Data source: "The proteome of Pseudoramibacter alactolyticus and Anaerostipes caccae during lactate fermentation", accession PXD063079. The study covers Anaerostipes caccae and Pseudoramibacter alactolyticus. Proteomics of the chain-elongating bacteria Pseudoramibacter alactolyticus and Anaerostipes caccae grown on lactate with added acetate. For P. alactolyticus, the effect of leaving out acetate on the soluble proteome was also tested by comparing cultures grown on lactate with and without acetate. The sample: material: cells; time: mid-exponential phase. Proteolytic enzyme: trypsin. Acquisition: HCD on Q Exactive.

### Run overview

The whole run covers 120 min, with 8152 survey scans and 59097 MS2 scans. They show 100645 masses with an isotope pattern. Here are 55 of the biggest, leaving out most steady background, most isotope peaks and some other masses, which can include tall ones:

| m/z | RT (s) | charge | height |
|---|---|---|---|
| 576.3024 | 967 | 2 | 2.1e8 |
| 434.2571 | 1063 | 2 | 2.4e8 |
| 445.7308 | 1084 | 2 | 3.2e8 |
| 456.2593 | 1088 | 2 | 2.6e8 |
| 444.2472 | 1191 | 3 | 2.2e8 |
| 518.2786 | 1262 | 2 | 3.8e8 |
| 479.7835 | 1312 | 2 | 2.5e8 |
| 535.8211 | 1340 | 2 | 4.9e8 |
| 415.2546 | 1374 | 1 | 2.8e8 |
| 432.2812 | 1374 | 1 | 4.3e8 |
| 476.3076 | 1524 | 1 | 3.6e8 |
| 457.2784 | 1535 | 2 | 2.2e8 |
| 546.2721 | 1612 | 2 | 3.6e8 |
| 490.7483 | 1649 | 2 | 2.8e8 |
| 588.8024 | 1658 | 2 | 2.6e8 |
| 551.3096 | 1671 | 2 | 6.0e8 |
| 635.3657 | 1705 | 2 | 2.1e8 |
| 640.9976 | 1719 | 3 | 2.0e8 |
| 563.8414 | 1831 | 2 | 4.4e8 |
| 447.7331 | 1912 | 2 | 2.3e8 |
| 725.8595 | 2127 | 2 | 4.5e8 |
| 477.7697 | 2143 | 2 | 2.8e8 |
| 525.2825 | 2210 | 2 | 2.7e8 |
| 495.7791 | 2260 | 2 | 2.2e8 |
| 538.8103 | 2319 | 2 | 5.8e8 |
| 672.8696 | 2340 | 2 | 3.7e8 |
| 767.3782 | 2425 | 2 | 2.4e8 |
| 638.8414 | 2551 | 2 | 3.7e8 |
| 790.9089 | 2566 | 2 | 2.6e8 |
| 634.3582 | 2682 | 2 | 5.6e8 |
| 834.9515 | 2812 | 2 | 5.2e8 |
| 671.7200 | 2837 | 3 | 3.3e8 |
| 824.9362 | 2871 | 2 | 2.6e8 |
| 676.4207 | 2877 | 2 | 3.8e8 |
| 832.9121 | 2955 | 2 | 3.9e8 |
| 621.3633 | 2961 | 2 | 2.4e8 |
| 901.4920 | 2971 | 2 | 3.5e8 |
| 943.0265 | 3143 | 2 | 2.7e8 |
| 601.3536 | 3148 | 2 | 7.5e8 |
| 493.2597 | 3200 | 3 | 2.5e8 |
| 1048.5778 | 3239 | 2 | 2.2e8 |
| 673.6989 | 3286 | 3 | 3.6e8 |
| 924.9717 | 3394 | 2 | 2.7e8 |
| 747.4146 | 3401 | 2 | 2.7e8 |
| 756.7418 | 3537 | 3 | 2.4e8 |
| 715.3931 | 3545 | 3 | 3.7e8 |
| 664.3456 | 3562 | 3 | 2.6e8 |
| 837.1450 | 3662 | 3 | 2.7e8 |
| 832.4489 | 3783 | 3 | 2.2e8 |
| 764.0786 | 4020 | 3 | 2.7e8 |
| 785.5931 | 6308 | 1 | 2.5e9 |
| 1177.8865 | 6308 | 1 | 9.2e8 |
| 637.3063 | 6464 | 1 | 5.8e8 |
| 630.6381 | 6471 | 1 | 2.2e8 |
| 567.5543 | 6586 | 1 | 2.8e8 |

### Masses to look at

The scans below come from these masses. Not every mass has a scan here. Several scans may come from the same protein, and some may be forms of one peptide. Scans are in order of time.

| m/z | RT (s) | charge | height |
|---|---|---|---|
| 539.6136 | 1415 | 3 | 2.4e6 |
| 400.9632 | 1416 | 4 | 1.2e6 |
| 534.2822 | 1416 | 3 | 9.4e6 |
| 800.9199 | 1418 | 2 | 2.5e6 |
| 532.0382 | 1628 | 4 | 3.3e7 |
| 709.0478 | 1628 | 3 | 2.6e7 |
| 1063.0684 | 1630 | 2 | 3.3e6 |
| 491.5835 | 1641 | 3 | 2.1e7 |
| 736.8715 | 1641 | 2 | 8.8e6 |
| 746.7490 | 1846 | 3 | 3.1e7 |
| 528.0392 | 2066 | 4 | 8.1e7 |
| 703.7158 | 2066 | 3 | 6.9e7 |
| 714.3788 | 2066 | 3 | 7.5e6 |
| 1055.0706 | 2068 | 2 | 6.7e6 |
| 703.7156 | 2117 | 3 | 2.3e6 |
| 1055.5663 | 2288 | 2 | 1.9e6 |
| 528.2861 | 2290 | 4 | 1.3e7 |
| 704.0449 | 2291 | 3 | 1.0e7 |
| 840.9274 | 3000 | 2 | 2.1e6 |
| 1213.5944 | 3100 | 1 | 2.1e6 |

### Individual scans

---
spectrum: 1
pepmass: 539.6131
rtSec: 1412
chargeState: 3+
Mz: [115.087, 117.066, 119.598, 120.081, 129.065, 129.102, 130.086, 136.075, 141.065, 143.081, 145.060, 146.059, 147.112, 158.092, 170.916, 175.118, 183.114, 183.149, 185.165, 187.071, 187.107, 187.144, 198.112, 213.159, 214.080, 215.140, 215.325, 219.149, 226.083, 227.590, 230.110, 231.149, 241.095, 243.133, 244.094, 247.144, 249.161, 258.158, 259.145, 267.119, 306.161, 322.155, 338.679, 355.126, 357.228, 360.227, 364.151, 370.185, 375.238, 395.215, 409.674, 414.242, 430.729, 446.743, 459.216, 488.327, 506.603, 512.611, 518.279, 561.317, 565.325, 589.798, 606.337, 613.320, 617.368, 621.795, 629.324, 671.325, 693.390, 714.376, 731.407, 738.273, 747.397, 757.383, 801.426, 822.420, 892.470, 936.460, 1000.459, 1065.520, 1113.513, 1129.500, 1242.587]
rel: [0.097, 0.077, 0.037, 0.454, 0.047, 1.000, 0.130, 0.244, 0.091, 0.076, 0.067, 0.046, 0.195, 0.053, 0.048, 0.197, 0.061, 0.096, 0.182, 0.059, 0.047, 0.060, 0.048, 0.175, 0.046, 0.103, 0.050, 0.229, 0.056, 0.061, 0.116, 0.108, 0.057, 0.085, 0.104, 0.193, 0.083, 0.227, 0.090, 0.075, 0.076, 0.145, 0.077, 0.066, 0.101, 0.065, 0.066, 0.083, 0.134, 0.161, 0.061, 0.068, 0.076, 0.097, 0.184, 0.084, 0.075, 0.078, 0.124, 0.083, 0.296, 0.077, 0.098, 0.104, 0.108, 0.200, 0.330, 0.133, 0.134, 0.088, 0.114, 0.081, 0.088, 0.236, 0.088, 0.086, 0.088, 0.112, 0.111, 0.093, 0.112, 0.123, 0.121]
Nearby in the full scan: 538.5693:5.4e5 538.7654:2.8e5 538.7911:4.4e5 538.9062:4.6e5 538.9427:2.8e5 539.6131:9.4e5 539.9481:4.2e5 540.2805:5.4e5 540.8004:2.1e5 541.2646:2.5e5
Interpretation: KFVIENEQGLHM[+15.9949]R (high) or KFVIENEQGLH[+15.9949]MR (very low)
Same sequence; the site is what is uncertain.
Protein: Phosphocarrier, HPr family (ANACAC_03720, B0MJA8, Anaerostipes caccae)
Assigned peaks (best match):
* 120.081 = imm(F)
* 629.324 = y5
* 757.383 = y6
* 258.158 = b2-H2O
* 621.795 = y10^2+
* 175.118 = y1
* 459.216 = y3
* 395.215 = y3-CH4SO
* 322.155 = y2
* 375.238 = b3
* 671.325 = y11^2+
* 518.279 = precursor-CH4SO^3+
* 1129.500 = y9
* 1242.587 = y10
* 230.110 = y3^2+
* 731.407 = b6
* 936.460 = y8-CH4SO
* 1000.459 = y8
* 617.368 = b5
* 357.228 = b3-H2O
* 259.145 = b2-NH3
* 714.376 = b6-NH3
* 822.420 = y7-CH4SO
* 488.327 = b4
* 589.798 = y10-CH4SO^2+
* 430.729 = b7^2+
* 360.227 = int(FVI)
* 158.092 = y1-NH3
* 198.112 = y3-CH4SO^2+

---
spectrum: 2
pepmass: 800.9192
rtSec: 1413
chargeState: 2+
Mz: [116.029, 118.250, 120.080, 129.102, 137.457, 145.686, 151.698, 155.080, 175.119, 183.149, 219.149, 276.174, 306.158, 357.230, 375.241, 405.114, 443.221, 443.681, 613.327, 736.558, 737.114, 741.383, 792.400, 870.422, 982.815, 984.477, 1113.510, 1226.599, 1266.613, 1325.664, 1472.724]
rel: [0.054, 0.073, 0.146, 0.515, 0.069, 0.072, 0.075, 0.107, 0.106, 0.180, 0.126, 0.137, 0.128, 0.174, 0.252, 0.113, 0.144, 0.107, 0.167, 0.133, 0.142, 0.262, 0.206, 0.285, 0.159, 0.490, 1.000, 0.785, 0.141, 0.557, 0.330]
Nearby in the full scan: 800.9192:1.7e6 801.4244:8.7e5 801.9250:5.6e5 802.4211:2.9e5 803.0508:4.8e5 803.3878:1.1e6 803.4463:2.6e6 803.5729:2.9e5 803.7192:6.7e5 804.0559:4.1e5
Relative to scan 1, the neutral mass is about 15.99 Da lighter. The peaks in common include that scan's b3 and y1. Shifted by that mass: that scan's y2 to 306.158, y3 to 443.221, y5 to 613.327, y6 to 741.383, y8 to 984.477.
Interpretation: KFVIENEQGLHMR (very high)
Protein: Phosphocarrier, HPr family (ANACAC_03720, B0MJA8, Anaerostipes caccae)
Assigned peaks:
* 1113.510 = y9
* 1226.599 = y10
* 1325.664 = y11
* 984.477 = y8
* 1472.724 = y12
* 870.422 = y7
* 741.383 = y6
* 375.241 = b3
* 792.400 = precursor-NH3^2+
* 357.230 = b3-H2O
* 613.327 = y5
* 120.080 = imm(F)
* 443.221 = y3
* 276.174 = b2
* 306.158 = y2
* 175.119 = y1

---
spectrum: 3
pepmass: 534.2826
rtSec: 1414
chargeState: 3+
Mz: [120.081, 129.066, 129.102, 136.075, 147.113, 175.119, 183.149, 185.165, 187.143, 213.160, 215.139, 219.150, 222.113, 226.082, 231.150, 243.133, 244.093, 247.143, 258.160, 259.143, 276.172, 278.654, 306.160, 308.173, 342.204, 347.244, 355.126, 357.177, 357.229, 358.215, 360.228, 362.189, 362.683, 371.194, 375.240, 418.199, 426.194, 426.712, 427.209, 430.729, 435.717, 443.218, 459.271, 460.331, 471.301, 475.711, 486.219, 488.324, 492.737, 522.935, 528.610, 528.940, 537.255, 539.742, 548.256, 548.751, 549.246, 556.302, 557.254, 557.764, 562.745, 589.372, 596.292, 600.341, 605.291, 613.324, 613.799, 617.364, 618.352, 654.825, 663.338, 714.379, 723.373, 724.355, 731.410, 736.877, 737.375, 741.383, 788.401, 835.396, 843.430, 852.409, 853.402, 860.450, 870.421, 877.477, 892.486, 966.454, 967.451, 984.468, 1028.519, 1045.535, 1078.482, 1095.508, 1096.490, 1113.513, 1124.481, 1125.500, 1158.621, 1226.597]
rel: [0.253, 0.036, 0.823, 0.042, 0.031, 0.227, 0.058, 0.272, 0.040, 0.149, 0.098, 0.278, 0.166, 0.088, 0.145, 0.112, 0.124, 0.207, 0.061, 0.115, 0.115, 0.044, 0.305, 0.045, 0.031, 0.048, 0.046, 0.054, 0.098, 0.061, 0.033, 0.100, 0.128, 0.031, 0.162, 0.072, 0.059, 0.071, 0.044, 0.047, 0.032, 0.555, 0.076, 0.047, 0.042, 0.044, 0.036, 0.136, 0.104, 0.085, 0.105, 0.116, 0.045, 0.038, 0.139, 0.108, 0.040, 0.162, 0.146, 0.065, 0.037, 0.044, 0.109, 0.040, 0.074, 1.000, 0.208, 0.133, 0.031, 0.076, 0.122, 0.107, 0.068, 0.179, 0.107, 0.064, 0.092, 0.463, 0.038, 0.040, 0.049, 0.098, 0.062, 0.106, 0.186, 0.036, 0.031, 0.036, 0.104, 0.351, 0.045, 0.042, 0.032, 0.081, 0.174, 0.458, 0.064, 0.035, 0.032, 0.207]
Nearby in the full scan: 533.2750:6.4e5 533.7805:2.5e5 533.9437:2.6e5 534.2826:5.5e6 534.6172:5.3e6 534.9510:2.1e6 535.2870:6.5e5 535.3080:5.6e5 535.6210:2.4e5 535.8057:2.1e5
Same neutral mass as scan 2, in a different charge state and at about the same time. The peaks in common include scan 2's y2, y3, y5, y6, y7, y8, y9 and y10.
Interpretation: KFVIENEQGLHMR (very high)
Protein: Phosphocarrier, HPr family (ANACAC_03720, B0MJA8, Anaerostipes caccae)
Assigned peaks:
* 613.324 = y5
* 443.218 = y3
* 741.383 = y6
* 1113.513 = y9
* 984.468 = y8
* 306.160 = y2
* 219.150 = int(FV-CO)
* 185.165 = int(VI-CO)
* 120.081 = imm(F)
* 175.119 = y1
* 613.799 = y10^2+
* 1226.597 = y10
* 247.143 = int(FV)
* 870.421 = y7
* 724.355 = y6-NH3
* 1096.490 = y9-NH3
* 222.113 = y3^2+
* 556.302 = y4
* 375.240 = b3
* 213.160 = int(VI)
* 557.254 = y9^2+
* 548.256 = y9-H2O^2+
* 488.324 = b4
* 617.364 = b5
* 362.683 = y6-NH3^2+
* 244.093 = int(EN)
* 663.338 = y11^2+
* 528.940 = precursor-NH3^3+ 13C
* 259.143 = b2-NH3
* 276.172 = b2
* 243.133 = int(IE)
* 596.292 = y5-NH3
* 548.751 = y9-NH3^2+
* 731.410 = b6
* 714.379 = b6-NH3
* 860.450 = b7
* 528.610 = precursor-NH3^3+
* 967.451 = y8-NH3
* 492.737 = y8^2+
* 852.409 = y7-H2O
* 357.229 = b3-H2O
* 215.139 = int(IE-CO)
* 737.375 = y12^2+ 13C
* 226.082 = int(EN-H2O)
* 1095.508 = y9-H2O
* 654.825 = y11-NH3^2+
* 605.291 = y10-NH3^2+
* 426.712 = y7-H2O^2+
* 736.877 = y12^2+
* 853.402 = y7-NH3
* 258.160 = b2-H2O
* 358.215 = b3-NH3
* 426.194 = y3-NH3
* 357.177 = int(IEN)
* 843.430 = b7-NH3
* 347.244 = a3
* 430.729 = b7^2+
* 460.331 = a4
* 308.173 = int(GLH)
* 1028.519 = b9-NH3
* 427.209 = y7-NH3^2+
* 589.372 = a5
* 278.654 = y4^2+
* 1045.535 = b9
* 471.301 = b4-NH3
* 600.341 = b5-NH3
* 486.219 = int(IENE)
* 966.454 = y8-H2O
* 360.228 = int(FVI)
* 1158.621 = b10
* 435.717 = y7^2+
* 371.194 = y6^2+
* 342.204 = int(VIE)

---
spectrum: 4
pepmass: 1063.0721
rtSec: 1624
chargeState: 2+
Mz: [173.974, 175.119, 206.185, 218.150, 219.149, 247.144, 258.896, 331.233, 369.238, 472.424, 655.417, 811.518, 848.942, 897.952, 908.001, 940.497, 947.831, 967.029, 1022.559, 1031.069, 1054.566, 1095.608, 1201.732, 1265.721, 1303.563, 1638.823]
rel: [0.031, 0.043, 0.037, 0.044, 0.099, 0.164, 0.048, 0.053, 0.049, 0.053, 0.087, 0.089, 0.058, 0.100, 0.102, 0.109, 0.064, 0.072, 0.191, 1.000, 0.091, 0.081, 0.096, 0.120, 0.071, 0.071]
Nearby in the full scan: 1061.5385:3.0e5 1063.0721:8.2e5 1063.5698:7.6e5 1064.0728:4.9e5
Interpretation: FVIENEQGLHM[+15.9949]RPAGVLAK (high)
Protein: Phosphocarrier, HPr family (ANACAC_03720, B0MJA8, Anaerostipes caccae)
Assigned peaks:
* 1031.069 = precursor-CH4SO^2+
* 247.144 = b2
* 1265.721 = y12
* 897.952 = b16^2+
* 219.149 = a2
* 1054.566 = precursor-NH3^2+
* 811.518 = y8
* 655.417 = y7
* 1095.608 = y10
* 1638.823 = b14
* 331.233 = y3
* 218.150 = y2

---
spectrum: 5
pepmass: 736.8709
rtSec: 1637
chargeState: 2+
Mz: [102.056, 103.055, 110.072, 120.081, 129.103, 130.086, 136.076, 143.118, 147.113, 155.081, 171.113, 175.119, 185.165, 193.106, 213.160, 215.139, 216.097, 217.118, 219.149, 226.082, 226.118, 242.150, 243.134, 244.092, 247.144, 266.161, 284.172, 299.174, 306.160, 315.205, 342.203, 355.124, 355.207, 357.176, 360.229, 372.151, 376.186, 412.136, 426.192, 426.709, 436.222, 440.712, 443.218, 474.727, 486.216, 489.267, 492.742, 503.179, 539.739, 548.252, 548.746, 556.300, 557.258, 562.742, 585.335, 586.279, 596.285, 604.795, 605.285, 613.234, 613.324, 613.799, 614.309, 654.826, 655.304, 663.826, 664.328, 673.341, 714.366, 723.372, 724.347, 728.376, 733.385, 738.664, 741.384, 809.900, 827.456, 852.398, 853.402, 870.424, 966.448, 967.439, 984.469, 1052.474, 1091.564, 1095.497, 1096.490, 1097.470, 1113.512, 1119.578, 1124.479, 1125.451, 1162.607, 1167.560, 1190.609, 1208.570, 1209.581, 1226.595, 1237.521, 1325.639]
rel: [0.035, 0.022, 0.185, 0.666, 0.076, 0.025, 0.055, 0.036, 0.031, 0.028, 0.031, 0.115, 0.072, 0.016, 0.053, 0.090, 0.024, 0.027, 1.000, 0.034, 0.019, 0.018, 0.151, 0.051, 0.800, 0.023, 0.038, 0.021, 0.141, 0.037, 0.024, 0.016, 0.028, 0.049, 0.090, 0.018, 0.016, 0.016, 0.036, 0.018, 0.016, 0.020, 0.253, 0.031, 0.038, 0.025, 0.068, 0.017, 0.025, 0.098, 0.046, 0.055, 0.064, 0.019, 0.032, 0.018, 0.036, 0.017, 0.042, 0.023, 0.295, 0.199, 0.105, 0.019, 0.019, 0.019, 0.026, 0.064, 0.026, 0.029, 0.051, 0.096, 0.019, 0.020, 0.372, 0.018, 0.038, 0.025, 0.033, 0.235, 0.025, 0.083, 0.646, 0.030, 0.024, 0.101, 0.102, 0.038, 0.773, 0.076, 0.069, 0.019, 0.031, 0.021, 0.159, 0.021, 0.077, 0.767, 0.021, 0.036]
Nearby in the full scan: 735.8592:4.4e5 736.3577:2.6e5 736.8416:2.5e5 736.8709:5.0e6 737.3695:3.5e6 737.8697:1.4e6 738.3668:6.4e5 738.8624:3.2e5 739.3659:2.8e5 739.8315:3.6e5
Compared with scan 2, this peptide measures about 128.10 Da lighter. Recurring here: that scan's y2, y3, y5, y6, y7, y8, y9 and y10. Shifted by that mass: that scan's b3 to 247.144 (b2 here).
Interpretation: FVIENEQGLHMR (very high)
Protein: Phosphocarrier, HPr family (ANACAC_03720, B0MJA8, Anaerostipes caccae)
Assigned peaks:
* 219.149 = a2
* 247.144 = b2
* 1113.512 = y9
* 1226.595 = y10
* 120.081 = imm(F)
* 984.469 = y8
* 741.384 = y6
* 613.324 = y5
* 443.218 = y3
* 870.424 = y7
* 613.799 = y10^2+
* 110.072 = imm(H)
* 243.134 = int(IE)
* 306.160 = y2
* 175.119 = y1
* 1096.490 = y9-NH3
* 1095.497 = y9-H2O
* 548.252 = y9-H2O^2+
* 215.139 = int(IE-CO)
* 360.229 = b3
* 967.439 = y8-NH3
* 1209.581 = y10-NH3
* 185.165 = int(VI-CO)
* 492.742 = y8^2+
* 557.258 = y9^2+
* 556.300 = y4
* 213.160 = int(VI)
* 244.092 = int(EN)
* 724.347 = y6-NH3
* 357.176 = int(IEN)
* 548.746 = y9-NH3^2+
* 605.285 = y10-NH3^2+
* 486.216 = int(IENE)
* 426.192 = y3-NH3
* 143.118 = int(GL-CO)
* 102.056 = imm(E)
* 226.082 = int(EN-H2O)
* 853.402 = y7-NH3
* 171.113 = int(GL)
* 489.267 = b4
* 966.448 = y8-H2O
* 216.097 = int(EN-CO)
* 342.203 = int(VIE)
* 1208.570 = y10-H2O
* 299.174 = int(QGL)
* 654.826 = y11-NH3^2+
* 586.279 = b5-NH3
* 426.709 = y7-H2O^2+
* 372.151 = int(NEQ)
* 604.795 = y10-H2O^2+

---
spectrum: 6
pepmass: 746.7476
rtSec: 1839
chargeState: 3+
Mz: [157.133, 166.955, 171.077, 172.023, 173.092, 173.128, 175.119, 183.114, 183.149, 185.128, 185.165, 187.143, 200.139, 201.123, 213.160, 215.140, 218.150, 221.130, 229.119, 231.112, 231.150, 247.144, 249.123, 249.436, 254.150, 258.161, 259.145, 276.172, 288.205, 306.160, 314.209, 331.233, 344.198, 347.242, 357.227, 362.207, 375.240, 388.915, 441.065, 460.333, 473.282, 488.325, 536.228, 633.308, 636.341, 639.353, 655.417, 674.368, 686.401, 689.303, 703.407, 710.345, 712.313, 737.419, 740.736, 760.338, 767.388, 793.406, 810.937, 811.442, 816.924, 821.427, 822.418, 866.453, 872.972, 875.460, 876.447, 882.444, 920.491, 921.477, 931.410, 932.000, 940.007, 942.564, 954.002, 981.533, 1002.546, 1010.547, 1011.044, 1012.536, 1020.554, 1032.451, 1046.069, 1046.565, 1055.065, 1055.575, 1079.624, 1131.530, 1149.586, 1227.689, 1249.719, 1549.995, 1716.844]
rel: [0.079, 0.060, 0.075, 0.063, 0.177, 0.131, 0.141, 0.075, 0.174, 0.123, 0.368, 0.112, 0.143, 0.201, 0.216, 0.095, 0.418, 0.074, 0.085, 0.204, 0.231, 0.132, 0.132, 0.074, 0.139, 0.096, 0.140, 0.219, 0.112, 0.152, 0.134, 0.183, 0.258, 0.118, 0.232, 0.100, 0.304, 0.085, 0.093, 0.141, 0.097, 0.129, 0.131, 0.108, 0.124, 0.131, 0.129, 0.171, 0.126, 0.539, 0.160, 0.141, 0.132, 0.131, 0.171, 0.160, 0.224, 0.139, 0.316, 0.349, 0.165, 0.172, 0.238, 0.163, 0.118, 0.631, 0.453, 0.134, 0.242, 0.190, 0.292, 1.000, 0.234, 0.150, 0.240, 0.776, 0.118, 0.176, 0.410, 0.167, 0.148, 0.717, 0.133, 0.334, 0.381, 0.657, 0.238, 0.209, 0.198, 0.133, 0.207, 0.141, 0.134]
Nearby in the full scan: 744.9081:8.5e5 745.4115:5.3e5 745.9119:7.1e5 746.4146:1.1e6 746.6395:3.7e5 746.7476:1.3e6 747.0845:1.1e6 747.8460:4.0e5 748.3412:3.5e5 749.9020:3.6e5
Interpretation: KFVIENEQGLHMRPAGVLAK with an M+1 precursor (very high)
Protein: Phosphocarrier, HPr family (ANACAC_03720, B0MJA8, Anaerostipes caccae)
Assigned peaks:
* 932.000 = y17^2+
* 981.533 = y18^2+
* 1055.575 = y19^2+ 13C
* 875.460 = y16^2+
* 218.150 = y2
* 1011.044 = b18^2+ 13C
* 1055.065 = y19^2+
* 811.442 = y15^2+ 13C
* 1046.565 = y19-NH3^2+
* 810.937 = y15^2+
* 375.240 = b3
* 954.002 = b17^2+
* 1079.624 = y10
* 357.227 = b3-H2O
* 276.172 = b2
* 1249.719 = y12
* 201.123 = y2-NH3
* 331.233 = y3
* 1010.547 = b18^2+
* 740.736 = precursor-NH3^3+
* 866.453 = y16-H2O^2+
* 942.564 = y9
* 200.139 = y2-H2O
* 460.333 = a4
* 259.145 = b2-NH3
* 314.209 = y3-NH3
* 1046.069 = b19^2+
* 488.325 = b4
* 655.417 = y7
* 347.242 = a3
* 258.161 = b2-H2O

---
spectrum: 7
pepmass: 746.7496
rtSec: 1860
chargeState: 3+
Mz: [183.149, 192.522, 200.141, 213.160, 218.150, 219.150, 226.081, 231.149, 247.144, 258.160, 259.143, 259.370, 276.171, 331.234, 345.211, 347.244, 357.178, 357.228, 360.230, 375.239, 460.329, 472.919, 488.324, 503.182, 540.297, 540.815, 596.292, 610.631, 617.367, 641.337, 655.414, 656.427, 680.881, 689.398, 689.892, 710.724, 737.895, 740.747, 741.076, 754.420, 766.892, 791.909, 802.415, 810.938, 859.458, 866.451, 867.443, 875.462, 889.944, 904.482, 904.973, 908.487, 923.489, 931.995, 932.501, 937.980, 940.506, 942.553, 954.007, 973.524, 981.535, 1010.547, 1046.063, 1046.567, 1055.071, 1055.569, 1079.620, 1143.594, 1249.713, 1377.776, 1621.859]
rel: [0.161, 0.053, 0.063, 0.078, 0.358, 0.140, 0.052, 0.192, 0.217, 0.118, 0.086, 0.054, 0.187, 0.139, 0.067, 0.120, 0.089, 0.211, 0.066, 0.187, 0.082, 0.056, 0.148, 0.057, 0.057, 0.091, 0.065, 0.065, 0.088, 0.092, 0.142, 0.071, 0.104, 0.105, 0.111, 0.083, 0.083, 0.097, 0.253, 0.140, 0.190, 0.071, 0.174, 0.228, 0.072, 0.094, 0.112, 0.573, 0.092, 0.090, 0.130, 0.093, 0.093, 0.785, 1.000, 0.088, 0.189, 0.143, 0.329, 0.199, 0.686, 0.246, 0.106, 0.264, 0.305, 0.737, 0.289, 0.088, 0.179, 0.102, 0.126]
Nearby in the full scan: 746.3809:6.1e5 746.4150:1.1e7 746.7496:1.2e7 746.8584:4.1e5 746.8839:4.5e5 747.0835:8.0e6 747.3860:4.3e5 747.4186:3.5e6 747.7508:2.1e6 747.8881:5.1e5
Interpretation: KFVIENEQGLHMRPAGVLAK with an M+1 precursor (very high)
Protein: Phosphocarrier, HPr family (ANACAC_03720, B0MJA8, Anaerostipes caccae)
Assigned peaks:
* 932.501 = y17^2+ 13C
* 931.995 = y17^2+
* 1055.569 = y19^2+ 13C
* 981.535 = y18^2+
* 875.462 = y16^2+
* 218.150 = y2
* 954.007 = b17^2+
* 1055.071 = y19^2+
* 1079.620 = y10
* 1046.567 = y19-NH3^2+
* 741.076 = precursor-NH3^3+ 13C
* 1010.547 = b18^2+
* 810.938 = y15^2+
* 247.144 = int(FV)
* 357.228 = b3-H2O
* 276.171 = b2
* 375.239 = b3
* 1249.713 = y12
* 802.415 = y15-NH3^2+
* 488.324 = b4
* 942.553 = y9
* 655.414 = y7
* 219.150 = int(FV-CO)
* 331.234 = y3
* 347.244 = a3
* 258.160 = b2-H2O
* 867.443 = b15-NH3^2+
* 1046.063 = b19^2+
* 689.398 = y13^2+
* 680.881 = y13-NH3^2+
* 1377.776 = y13
* 740.747 = precursor-NH3^3+
* 866.451 = y16-H2O^2+
* 923.489 = y17-NH3^2+
* 357.178 = int(IEN)
* 617.367 = b5
* 259.143 = b2-NH3
* 460.329 = a4
* 213.160 = int(VI)
* 791.909 = b13^2+
* 360.230 = int(FVI)
* 200.141 = y2-H2O

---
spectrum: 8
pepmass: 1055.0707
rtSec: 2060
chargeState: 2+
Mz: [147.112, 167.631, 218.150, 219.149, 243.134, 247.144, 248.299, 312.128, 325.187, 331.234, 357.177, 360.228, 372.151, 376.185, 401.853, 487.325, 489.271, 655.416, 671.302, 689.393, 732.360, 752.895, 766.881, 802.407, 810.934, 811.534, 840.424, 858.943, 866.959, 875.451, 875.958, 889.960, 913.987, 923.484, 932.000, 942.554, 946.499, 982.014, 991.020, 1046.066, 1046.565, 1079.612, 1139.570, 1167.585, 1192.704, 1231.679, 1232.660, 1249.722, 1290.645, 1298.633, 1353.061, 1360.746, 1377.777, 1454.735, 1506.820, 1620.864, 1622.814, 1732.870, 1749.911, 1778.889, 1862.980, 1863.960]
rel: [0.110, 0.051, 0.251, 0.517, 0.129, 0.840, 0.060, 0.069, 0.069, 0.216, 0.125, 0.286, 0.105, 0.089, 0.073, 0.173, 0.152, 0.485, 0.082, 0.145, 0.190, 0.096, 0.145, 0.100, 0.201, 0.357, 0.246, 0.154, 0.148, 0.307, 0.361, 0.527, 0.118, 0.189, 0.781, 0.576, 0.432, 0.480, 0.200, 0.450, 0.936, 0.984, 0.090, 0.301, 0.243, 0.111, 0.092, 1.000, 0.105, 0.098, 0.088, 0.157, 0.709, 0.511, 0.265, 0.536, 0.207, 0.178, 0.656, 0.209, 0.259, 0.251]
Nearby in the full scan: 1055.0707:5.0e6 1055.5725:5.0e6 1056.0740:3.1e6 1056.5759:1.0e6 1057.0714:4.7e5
Relative to scan 4, this peptide measures about 16.00 Da lighter. The peaks in common include that scan's b2, y2, y3 and y7. Moved by the same mass, divided by the ion's charge: scan 4's b14 to 1622.814, b16^2+ to 889.960, y10 to 1079.612, y12 to 1249.722.
Interpretation: FVIENEQGLHMRPAGVLAK (very high)
Protein: Phosphocarrier, HPr family (ANACAC_03720, B0MJA8, Anaerostipes caccae)
Assigned peaks:
* 1249.722 = y12
* 1079.612 = y10
* 1046.565 = precursor-NH3^2+
* 247.144 = b2
* 932.000 = y17^2+
* 1377.777 = y13
* 1749.911 = y16
* 942.554 = y9
* 1620.864 = y15
* 889.960 = b16^2+
* 219.149 = a2
* 1454.735 = b12
* 655.416 = y7
* 982.014 = b18^2+
* 1046.066 = precursor-H2O^2+
* 946.499 = b17^2+
* 875.958 = y16^2+ 13C
* 875.451 = y16^2+
* 1167.585 = b10
* 360.228 = b3
* 1506.820 = y14
* 1862.980 = y17
* 218.150 = y2
* 840.424 = b15^2+
* 1192.704 = y11
* 331.234 = y3
* 1778.889 = b16
* 1622.814 = b14
* 810.934 = y15^2+
* 732.360 = b6
* 923.484 = y17-NH3^2+
* 1732.870 = y16-NH3
* 487.325 = y5
* 1360.746 = y13-NH3
* 489.271 = b4
* 689.393 = y13^2+
* 243.134 = int(IE)
* 357.177 = int(IEN)
* 147.112 = y1
* 372.151 = int(NEQ)
* 1298.633 = b11
* 325.187 = int(PAGV)

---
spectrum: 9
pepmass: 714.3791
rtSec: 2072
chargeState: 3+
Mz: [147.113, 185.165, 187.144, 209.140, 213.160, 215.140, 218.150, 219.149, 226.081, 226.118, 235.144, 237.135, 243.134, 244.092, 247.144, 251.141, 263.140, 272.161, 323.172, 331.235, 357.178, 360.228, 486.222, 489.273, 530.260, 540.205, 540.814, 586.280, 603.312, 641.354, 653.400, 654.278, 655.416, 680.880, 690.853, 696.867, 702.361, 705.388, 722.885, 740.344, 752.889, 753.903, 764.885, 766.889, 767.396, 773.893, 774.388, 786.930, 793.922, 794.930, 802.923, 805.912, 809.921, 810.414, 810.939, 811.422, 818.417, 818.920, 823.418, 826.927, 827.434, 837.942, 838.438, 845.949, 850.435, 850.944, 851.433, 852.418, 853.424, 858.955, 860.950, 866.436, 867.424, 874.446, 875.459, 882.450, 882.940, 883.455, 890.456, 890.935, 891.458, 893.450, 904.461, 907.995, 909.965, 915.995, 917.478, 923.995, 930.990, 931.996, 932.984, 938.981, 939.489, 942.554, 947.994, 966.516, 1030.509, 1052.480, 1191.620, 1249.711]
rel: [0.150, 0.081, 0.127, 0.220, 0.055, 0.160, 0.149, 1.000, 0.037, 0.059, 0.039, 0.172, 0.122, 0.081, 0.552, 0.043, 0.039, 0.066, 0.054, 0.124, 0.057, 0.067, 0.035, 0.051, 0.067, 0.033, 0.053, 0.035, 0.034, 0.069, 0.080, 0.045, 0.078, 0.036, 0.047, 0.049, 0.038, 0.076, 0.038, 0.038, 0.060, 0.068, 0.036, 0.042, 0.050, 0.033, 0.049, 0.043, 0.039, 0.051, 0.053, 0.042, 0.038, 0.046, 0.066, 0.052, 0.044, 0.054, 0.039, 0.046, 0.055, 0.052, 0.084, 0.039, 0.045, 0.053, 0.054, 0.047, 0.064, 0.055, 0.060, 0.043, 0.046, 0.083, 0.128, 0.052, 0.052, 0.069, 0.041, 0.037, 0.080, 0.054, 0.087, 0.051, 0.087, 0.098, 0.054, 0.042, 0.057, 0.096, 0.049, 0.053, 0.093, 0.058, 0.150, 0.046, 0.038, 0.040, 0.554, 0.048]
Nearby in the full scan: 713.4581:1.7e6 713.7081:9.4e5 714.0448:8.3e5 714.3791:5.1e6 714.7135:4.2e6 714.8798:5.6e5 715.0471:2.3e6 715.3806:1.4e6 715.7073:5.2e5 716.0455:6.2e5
Relative to scan 8, the neutral mass is about 31.99 Da heavier. Recurring here: scan 8's b2, b3, b4, y1, y2, y3 and y7. Shifted by that mass, divided by the ion's charge: scan 8's y13^2+ to 705.388, y15^2+ to 826.927, y16^2+ to 891.458, y17^2+ to 947.994.
Interpretation: FVIENEQGLHM[+31.9898]RPAGVLAK (moderate)
Protein: Phosphocarrier, HPr family (ANACAC_03720, B0MJA8, Anaerostipes caccae), if the peptide is right
Assigned peaks:
* 219.149 = a2
* 247.144 = b2
* 947.994 = y17^2+
* 147.113 = y1
* 218.150 = y2
* 331.235 = y3
* 939.489 = y17-NH3^2+
* 891.458 = y16^2+
* 655.416 = y7
* 705.388 = y13^2+
* 641.354 = y12^2+
* 360.228 = b3
* 226.118 = int(PAG)
* 357.178 = int(IEN)
* 827.434 = y15^2+ 13C
* 818.920 = y15-NH3^2+ 13C
* 938.981 = y17-H2O^2+
* 882.940 = y16-NH3^2+
* 882.450 = y16-H2O^2+
* 489.273 = b4
* 696.867 = y13-NH3^2+
* 826.927 = y15^2+
* 818.417 = y15-NH3^2+
* 1030.509 = b9
* 486.222 = int(IENE)
* 586.280 = b5-NH3
* 603.312 = b5

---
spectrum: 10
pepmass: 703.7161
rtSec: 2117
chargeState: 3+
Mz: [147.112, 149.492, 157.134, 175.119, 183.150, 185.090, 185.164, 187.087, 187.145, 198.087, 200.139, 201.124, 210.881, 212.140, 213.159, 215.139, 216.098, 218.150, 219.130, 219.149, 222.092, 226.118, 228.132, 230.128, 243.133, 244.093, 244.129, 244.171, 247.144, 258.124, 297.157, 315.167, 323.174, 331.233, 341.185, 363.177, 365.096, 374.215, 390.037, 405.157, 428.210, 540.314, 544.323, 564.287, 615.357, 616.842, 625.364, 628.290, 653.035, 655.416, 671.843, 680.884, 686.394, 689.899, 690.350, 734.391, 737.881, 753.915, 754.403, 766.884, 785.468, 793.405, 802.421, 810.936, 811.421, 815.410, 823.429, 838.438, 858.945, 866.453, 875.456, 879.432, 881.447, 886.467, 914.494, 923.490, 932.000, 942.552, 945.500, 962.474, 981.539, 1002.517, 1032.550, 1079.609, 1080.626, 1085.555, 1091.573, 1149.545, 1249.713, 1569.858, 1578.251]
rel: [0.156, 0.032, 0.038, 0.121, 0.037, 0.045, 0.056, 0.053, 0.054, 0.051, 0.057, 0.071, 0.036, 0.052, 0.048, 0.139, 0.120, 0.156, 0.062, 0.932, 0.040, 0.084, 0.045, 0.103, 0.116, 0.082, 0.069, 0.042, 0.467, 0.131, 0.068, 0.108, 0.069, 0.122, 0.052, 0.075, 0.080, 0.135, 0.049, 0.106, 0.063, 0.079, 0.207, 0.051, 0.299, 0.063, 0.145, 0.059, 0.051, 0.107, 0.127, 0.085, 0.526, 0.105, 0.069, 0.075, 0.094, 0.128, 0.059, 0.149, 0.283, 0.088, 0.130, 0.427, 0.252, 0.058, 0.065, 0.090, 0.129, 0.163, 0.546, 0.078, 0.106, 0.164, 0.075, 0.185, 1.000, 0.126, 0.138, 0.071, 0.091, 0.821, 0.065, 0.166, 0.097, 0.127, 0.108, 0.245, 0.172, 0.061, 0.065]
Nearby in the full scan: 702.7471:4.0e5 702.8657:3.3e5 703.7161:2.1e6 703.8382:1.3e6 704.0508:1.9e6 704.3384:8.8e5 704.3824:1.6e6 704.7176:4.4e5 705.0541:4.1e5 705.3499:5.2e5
Same neutral mass as scan 8, in a different charge state. Recurring here: that scan's y3, y7, y9, y10, y12, y15^2+, y16^2+ and y17^2+.
Interpretation: FVIENEQGLHMRPAGVLAK (very high)
Protein: Phosphocarrier, HPr family (ANACAC_03720, B0MJA8, Anaerostipes caccae)
Assigned peaks:
* 932.000 = y17^2+
* 219.149 = a2
* 875.456 = y16^2+
* 247.144 = b2
* 810.936 = y15^2+
* 923.490 = y17-NH3^2+
* 1249.713 = y12
* 1079.609 = y10
* 866.453 = y16-H2O^2+
* 147.112 = y1
* 218.150 = y2
* 625.364 = y12^2+
* 215.139 = int(IE-CO)
* 802.421 = y15-NH3^2+
* 753.915 = y14^2+
* 942.552 = y9
* 331.233 = y3
* 216.098 = int(EN-CO)
* 243.133 = int(IE)
* 655.416 = y7
* 881.447 = b16-NH3^2+
* 981.539 = y18^2+
* 680.884 = y13-NH3^2+
* 226.118 = int(PAG)
* 244.093 = int(EN)
* 540.314 = y10^2+
* 201.124 = y2-NH3
* 616.842 = y12-NH3^2+
* 200.139 = y2-H2O
* 185.164 = int(VI-CO)
* 213.159 = int(VI)
* 228.132 = int(AGV)
Likely interfering peptide: AWM[+15.9949]GC[+57.0215]VAAGIAQR (2+, m/z 703.84): y1 175.119, b2 258.124, y3 374.215, b3 405.157, y5 544.323, y6 615.357, y7 686.394, y8 785.468, y9 945.500, y10 1002.517, y11 1149.545

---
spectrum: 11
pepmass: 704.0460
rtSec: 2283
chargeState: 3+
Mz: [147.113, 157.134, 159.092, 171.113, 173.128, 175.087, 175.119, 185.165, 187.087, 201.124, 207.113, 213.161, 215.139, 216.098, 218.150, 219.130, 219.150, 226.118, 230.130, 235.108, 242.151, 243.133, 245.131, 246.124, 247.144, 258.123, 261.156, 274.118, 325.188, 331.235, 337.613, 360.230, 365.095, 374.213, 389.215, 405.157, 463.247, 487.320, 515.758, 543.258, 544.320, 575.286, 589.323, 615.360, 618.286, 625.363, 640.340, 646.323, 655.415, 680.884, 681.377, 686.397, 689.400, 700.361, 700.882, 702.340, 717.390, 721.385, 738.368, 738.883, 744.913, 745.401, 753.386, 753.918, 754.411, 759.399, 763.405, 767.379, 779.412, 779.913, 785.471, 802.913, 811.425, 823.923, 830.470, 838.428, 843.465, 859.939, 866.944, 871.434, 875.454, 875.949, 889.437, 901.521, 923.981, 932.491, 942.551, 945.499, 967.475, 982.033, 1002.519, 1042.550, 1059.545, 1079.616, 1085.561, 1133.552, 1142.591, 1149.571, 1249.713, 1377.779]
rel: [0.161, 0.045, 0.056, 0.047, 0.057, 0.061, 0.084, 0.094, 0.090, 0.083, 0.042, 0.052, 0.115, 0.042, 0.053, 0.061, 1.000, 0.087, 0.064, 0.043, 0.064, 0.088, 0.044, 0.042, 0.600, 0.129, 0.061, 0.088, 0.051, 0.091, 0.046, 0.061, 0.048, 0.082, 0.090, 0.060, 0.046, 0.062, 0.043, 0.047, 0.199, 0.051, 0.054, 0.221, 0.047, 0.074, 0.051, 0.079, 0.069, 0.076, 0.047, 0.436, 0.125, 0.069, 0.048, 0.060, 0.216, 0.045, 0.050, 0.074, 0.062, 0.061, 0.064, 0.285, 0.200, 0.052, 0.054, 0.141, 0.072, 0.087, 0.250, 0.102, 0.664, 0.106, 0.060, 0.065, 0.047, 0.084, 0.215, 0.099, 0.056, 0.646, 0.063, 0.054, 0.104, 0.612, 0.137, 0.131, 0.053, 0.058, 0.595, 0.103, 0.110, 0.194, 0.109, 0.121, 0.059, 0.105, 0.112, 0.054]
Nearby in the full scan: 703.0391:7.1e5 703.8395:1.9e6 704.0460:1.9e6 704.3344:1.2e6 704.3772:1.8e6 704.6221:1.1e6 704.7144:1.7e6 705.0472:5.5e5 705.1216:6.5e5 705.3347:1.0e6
Relative to scan 8, this peptide measures about 0.99 Da heavier. The peaks in common include scan 8's y3, y5, y7, y9, y10, y12, y13 and y13^2+. Moved by the same mass, divided by the ion's charge: scan 8's y15^2+ to 811.425, y16^2+ to 875.949, y17^2+ to 932.491.
Interpretation: FVIEN[+0.9840]EQGLHMRPAGVLAK (high)
Protein: Phosphocarrier, HPr family (ANACAC_03720, B0MJA8, Anaerostipes caccae)
Assigned peaks:
* 219.150 = a2
* 811.425 = y15^2+
* 875.949 = y16^2+
* 932.491 = y17^2+
* 247.144 = b2
* 753.918 = y14^2+
* 866.944 = y16-H2O^2+
* 1079.616 = y10
* 147.113 = y1
* 942.551 = y9
* 689.400 = y13^2+
* 215.139 = int(IE-CO)
* 1249.713 = y12
* 923.981 = y17-NH3^2+
* 802.913 = y15-NH3^2+
* 185.165 = int(VI-CO)
* 331.235 = y3
* 243.133 = int(IE)
* 226.118 = int(PAG)
* 201.124 = y2-NH3
* 680.884 = y13-NH3^2+
* 625.363 = y12^2+
* 655.415 = y7
* 744.913 = y14-H2O^2+
* 487.320 = y5
* 745.401 = y14-NH3^2+
* 360.230 = b3
* 982.033 = y18^2+
* 1377.779 = y13
* 218.150 = y2
* 213.161 = int(VI)
* 325.188 = int(PAGV)
* 171.113 = int(GL)

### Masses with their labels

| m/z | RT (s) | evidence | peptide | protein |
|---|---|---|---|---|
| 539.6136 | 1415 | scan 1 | KFVIENEQGLHM[+15.9949]R (site uncertain) | Phosphocarrier, HPr family (B0MJA8) |
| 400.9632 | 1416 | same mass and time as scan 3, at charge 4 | KFVIENEQGLHMR | Phosphocarrier, HPr family (B0MJA8) |
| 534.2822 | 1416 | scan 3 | KFVIENEQGLHMR | Phosphocarrier, HPr family (B0MJA8) |
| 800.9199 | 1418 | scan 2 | KFVIENEQGLHMR | Phosphocarrier, HPr family (B0MJA8) |
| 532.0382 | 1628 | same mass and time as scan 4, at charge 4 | FVIENEQGLHM[+15.9949]RPAGVLAK | Phosphocarrier, HPr family (B0MJA8) |
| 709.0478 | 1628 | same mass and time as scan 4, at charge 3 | FVIENEQGLHM[+15.9949]RPAGVLAK | Phosphocarrier, HPr family (B0MJA8) |
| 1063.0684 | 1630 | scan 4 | FVIENEQGLHM[+15.9949]RPAGVLAK | Phosphocarrier, HPr family (B0MJA8) |
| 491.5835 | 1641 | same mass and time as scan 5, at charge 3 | FVIENEQGLHMR | Phosphocarrier, HPr family (B0MJA8) |
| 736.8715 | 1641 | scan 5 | FVIENEQGLHMR | Phosphocarrier, HPr family (B0MJA8) |
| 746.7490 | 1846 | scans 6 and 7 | KFVIENEQGLHMRPAGVLAK with an M+1 precursor | Phosphocarrier, HPr family (B0MJA8) |
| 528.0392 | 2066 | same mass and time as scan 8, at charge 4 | FVIENEQGLHMRPAGVLAK | Phosphocarrier, HPr family (B0MJA8) |
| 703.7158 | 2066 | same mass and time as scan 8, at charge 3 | FVIENEQGLHMRPAGVLAK | Phosphocarrier, HPr family (B0MJA8) |
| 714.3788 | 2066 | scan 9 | FVIENEQGLHM[+31.9898]RPAGVLAK (uncertain) | Phosphocarrier, HPr family (B0MJA8), if the peptide is right |
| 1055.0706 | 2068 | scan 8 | FVIENEQGLHMRPAGVLAK | Phosphocarrier, HPr family (B0MJA8) |
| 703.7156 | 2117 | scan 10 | FVIENEQGLHMRPAGVLAK | Phosphocarrier, HPr family (B0MJA8) |
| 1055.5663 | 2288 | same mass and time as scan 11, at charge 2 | FVIEN[+0.9840]EQGLHMRPAGVLAK | Phosphocarrier, HPr family (B0MJA8) |
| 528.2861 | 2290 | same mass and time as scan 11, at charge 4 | FVIEN[+0.9840]EQGLHMRPAGVLAK | Phosphocarrier, HPr family (B0MJA8) |
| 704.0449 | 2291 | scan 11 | FVIEN[+0.9840]EQGLHMRPAGVLAK | Phosphocarrier, HPr family (B0MJA8) |
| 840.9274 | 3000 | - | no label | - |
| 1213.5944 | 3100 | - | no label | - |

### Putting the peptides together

- Scans 1, 2, 3, 4, 5, 6, 7, 8, 10 and 11: 4 peptides of Phosphocarrier, HPr family (ANACAC_03720, B0MJA8, Anaerostipes caccae). These scans cover residues 5-24 of its 87 residues. Scan 9 may belong here too.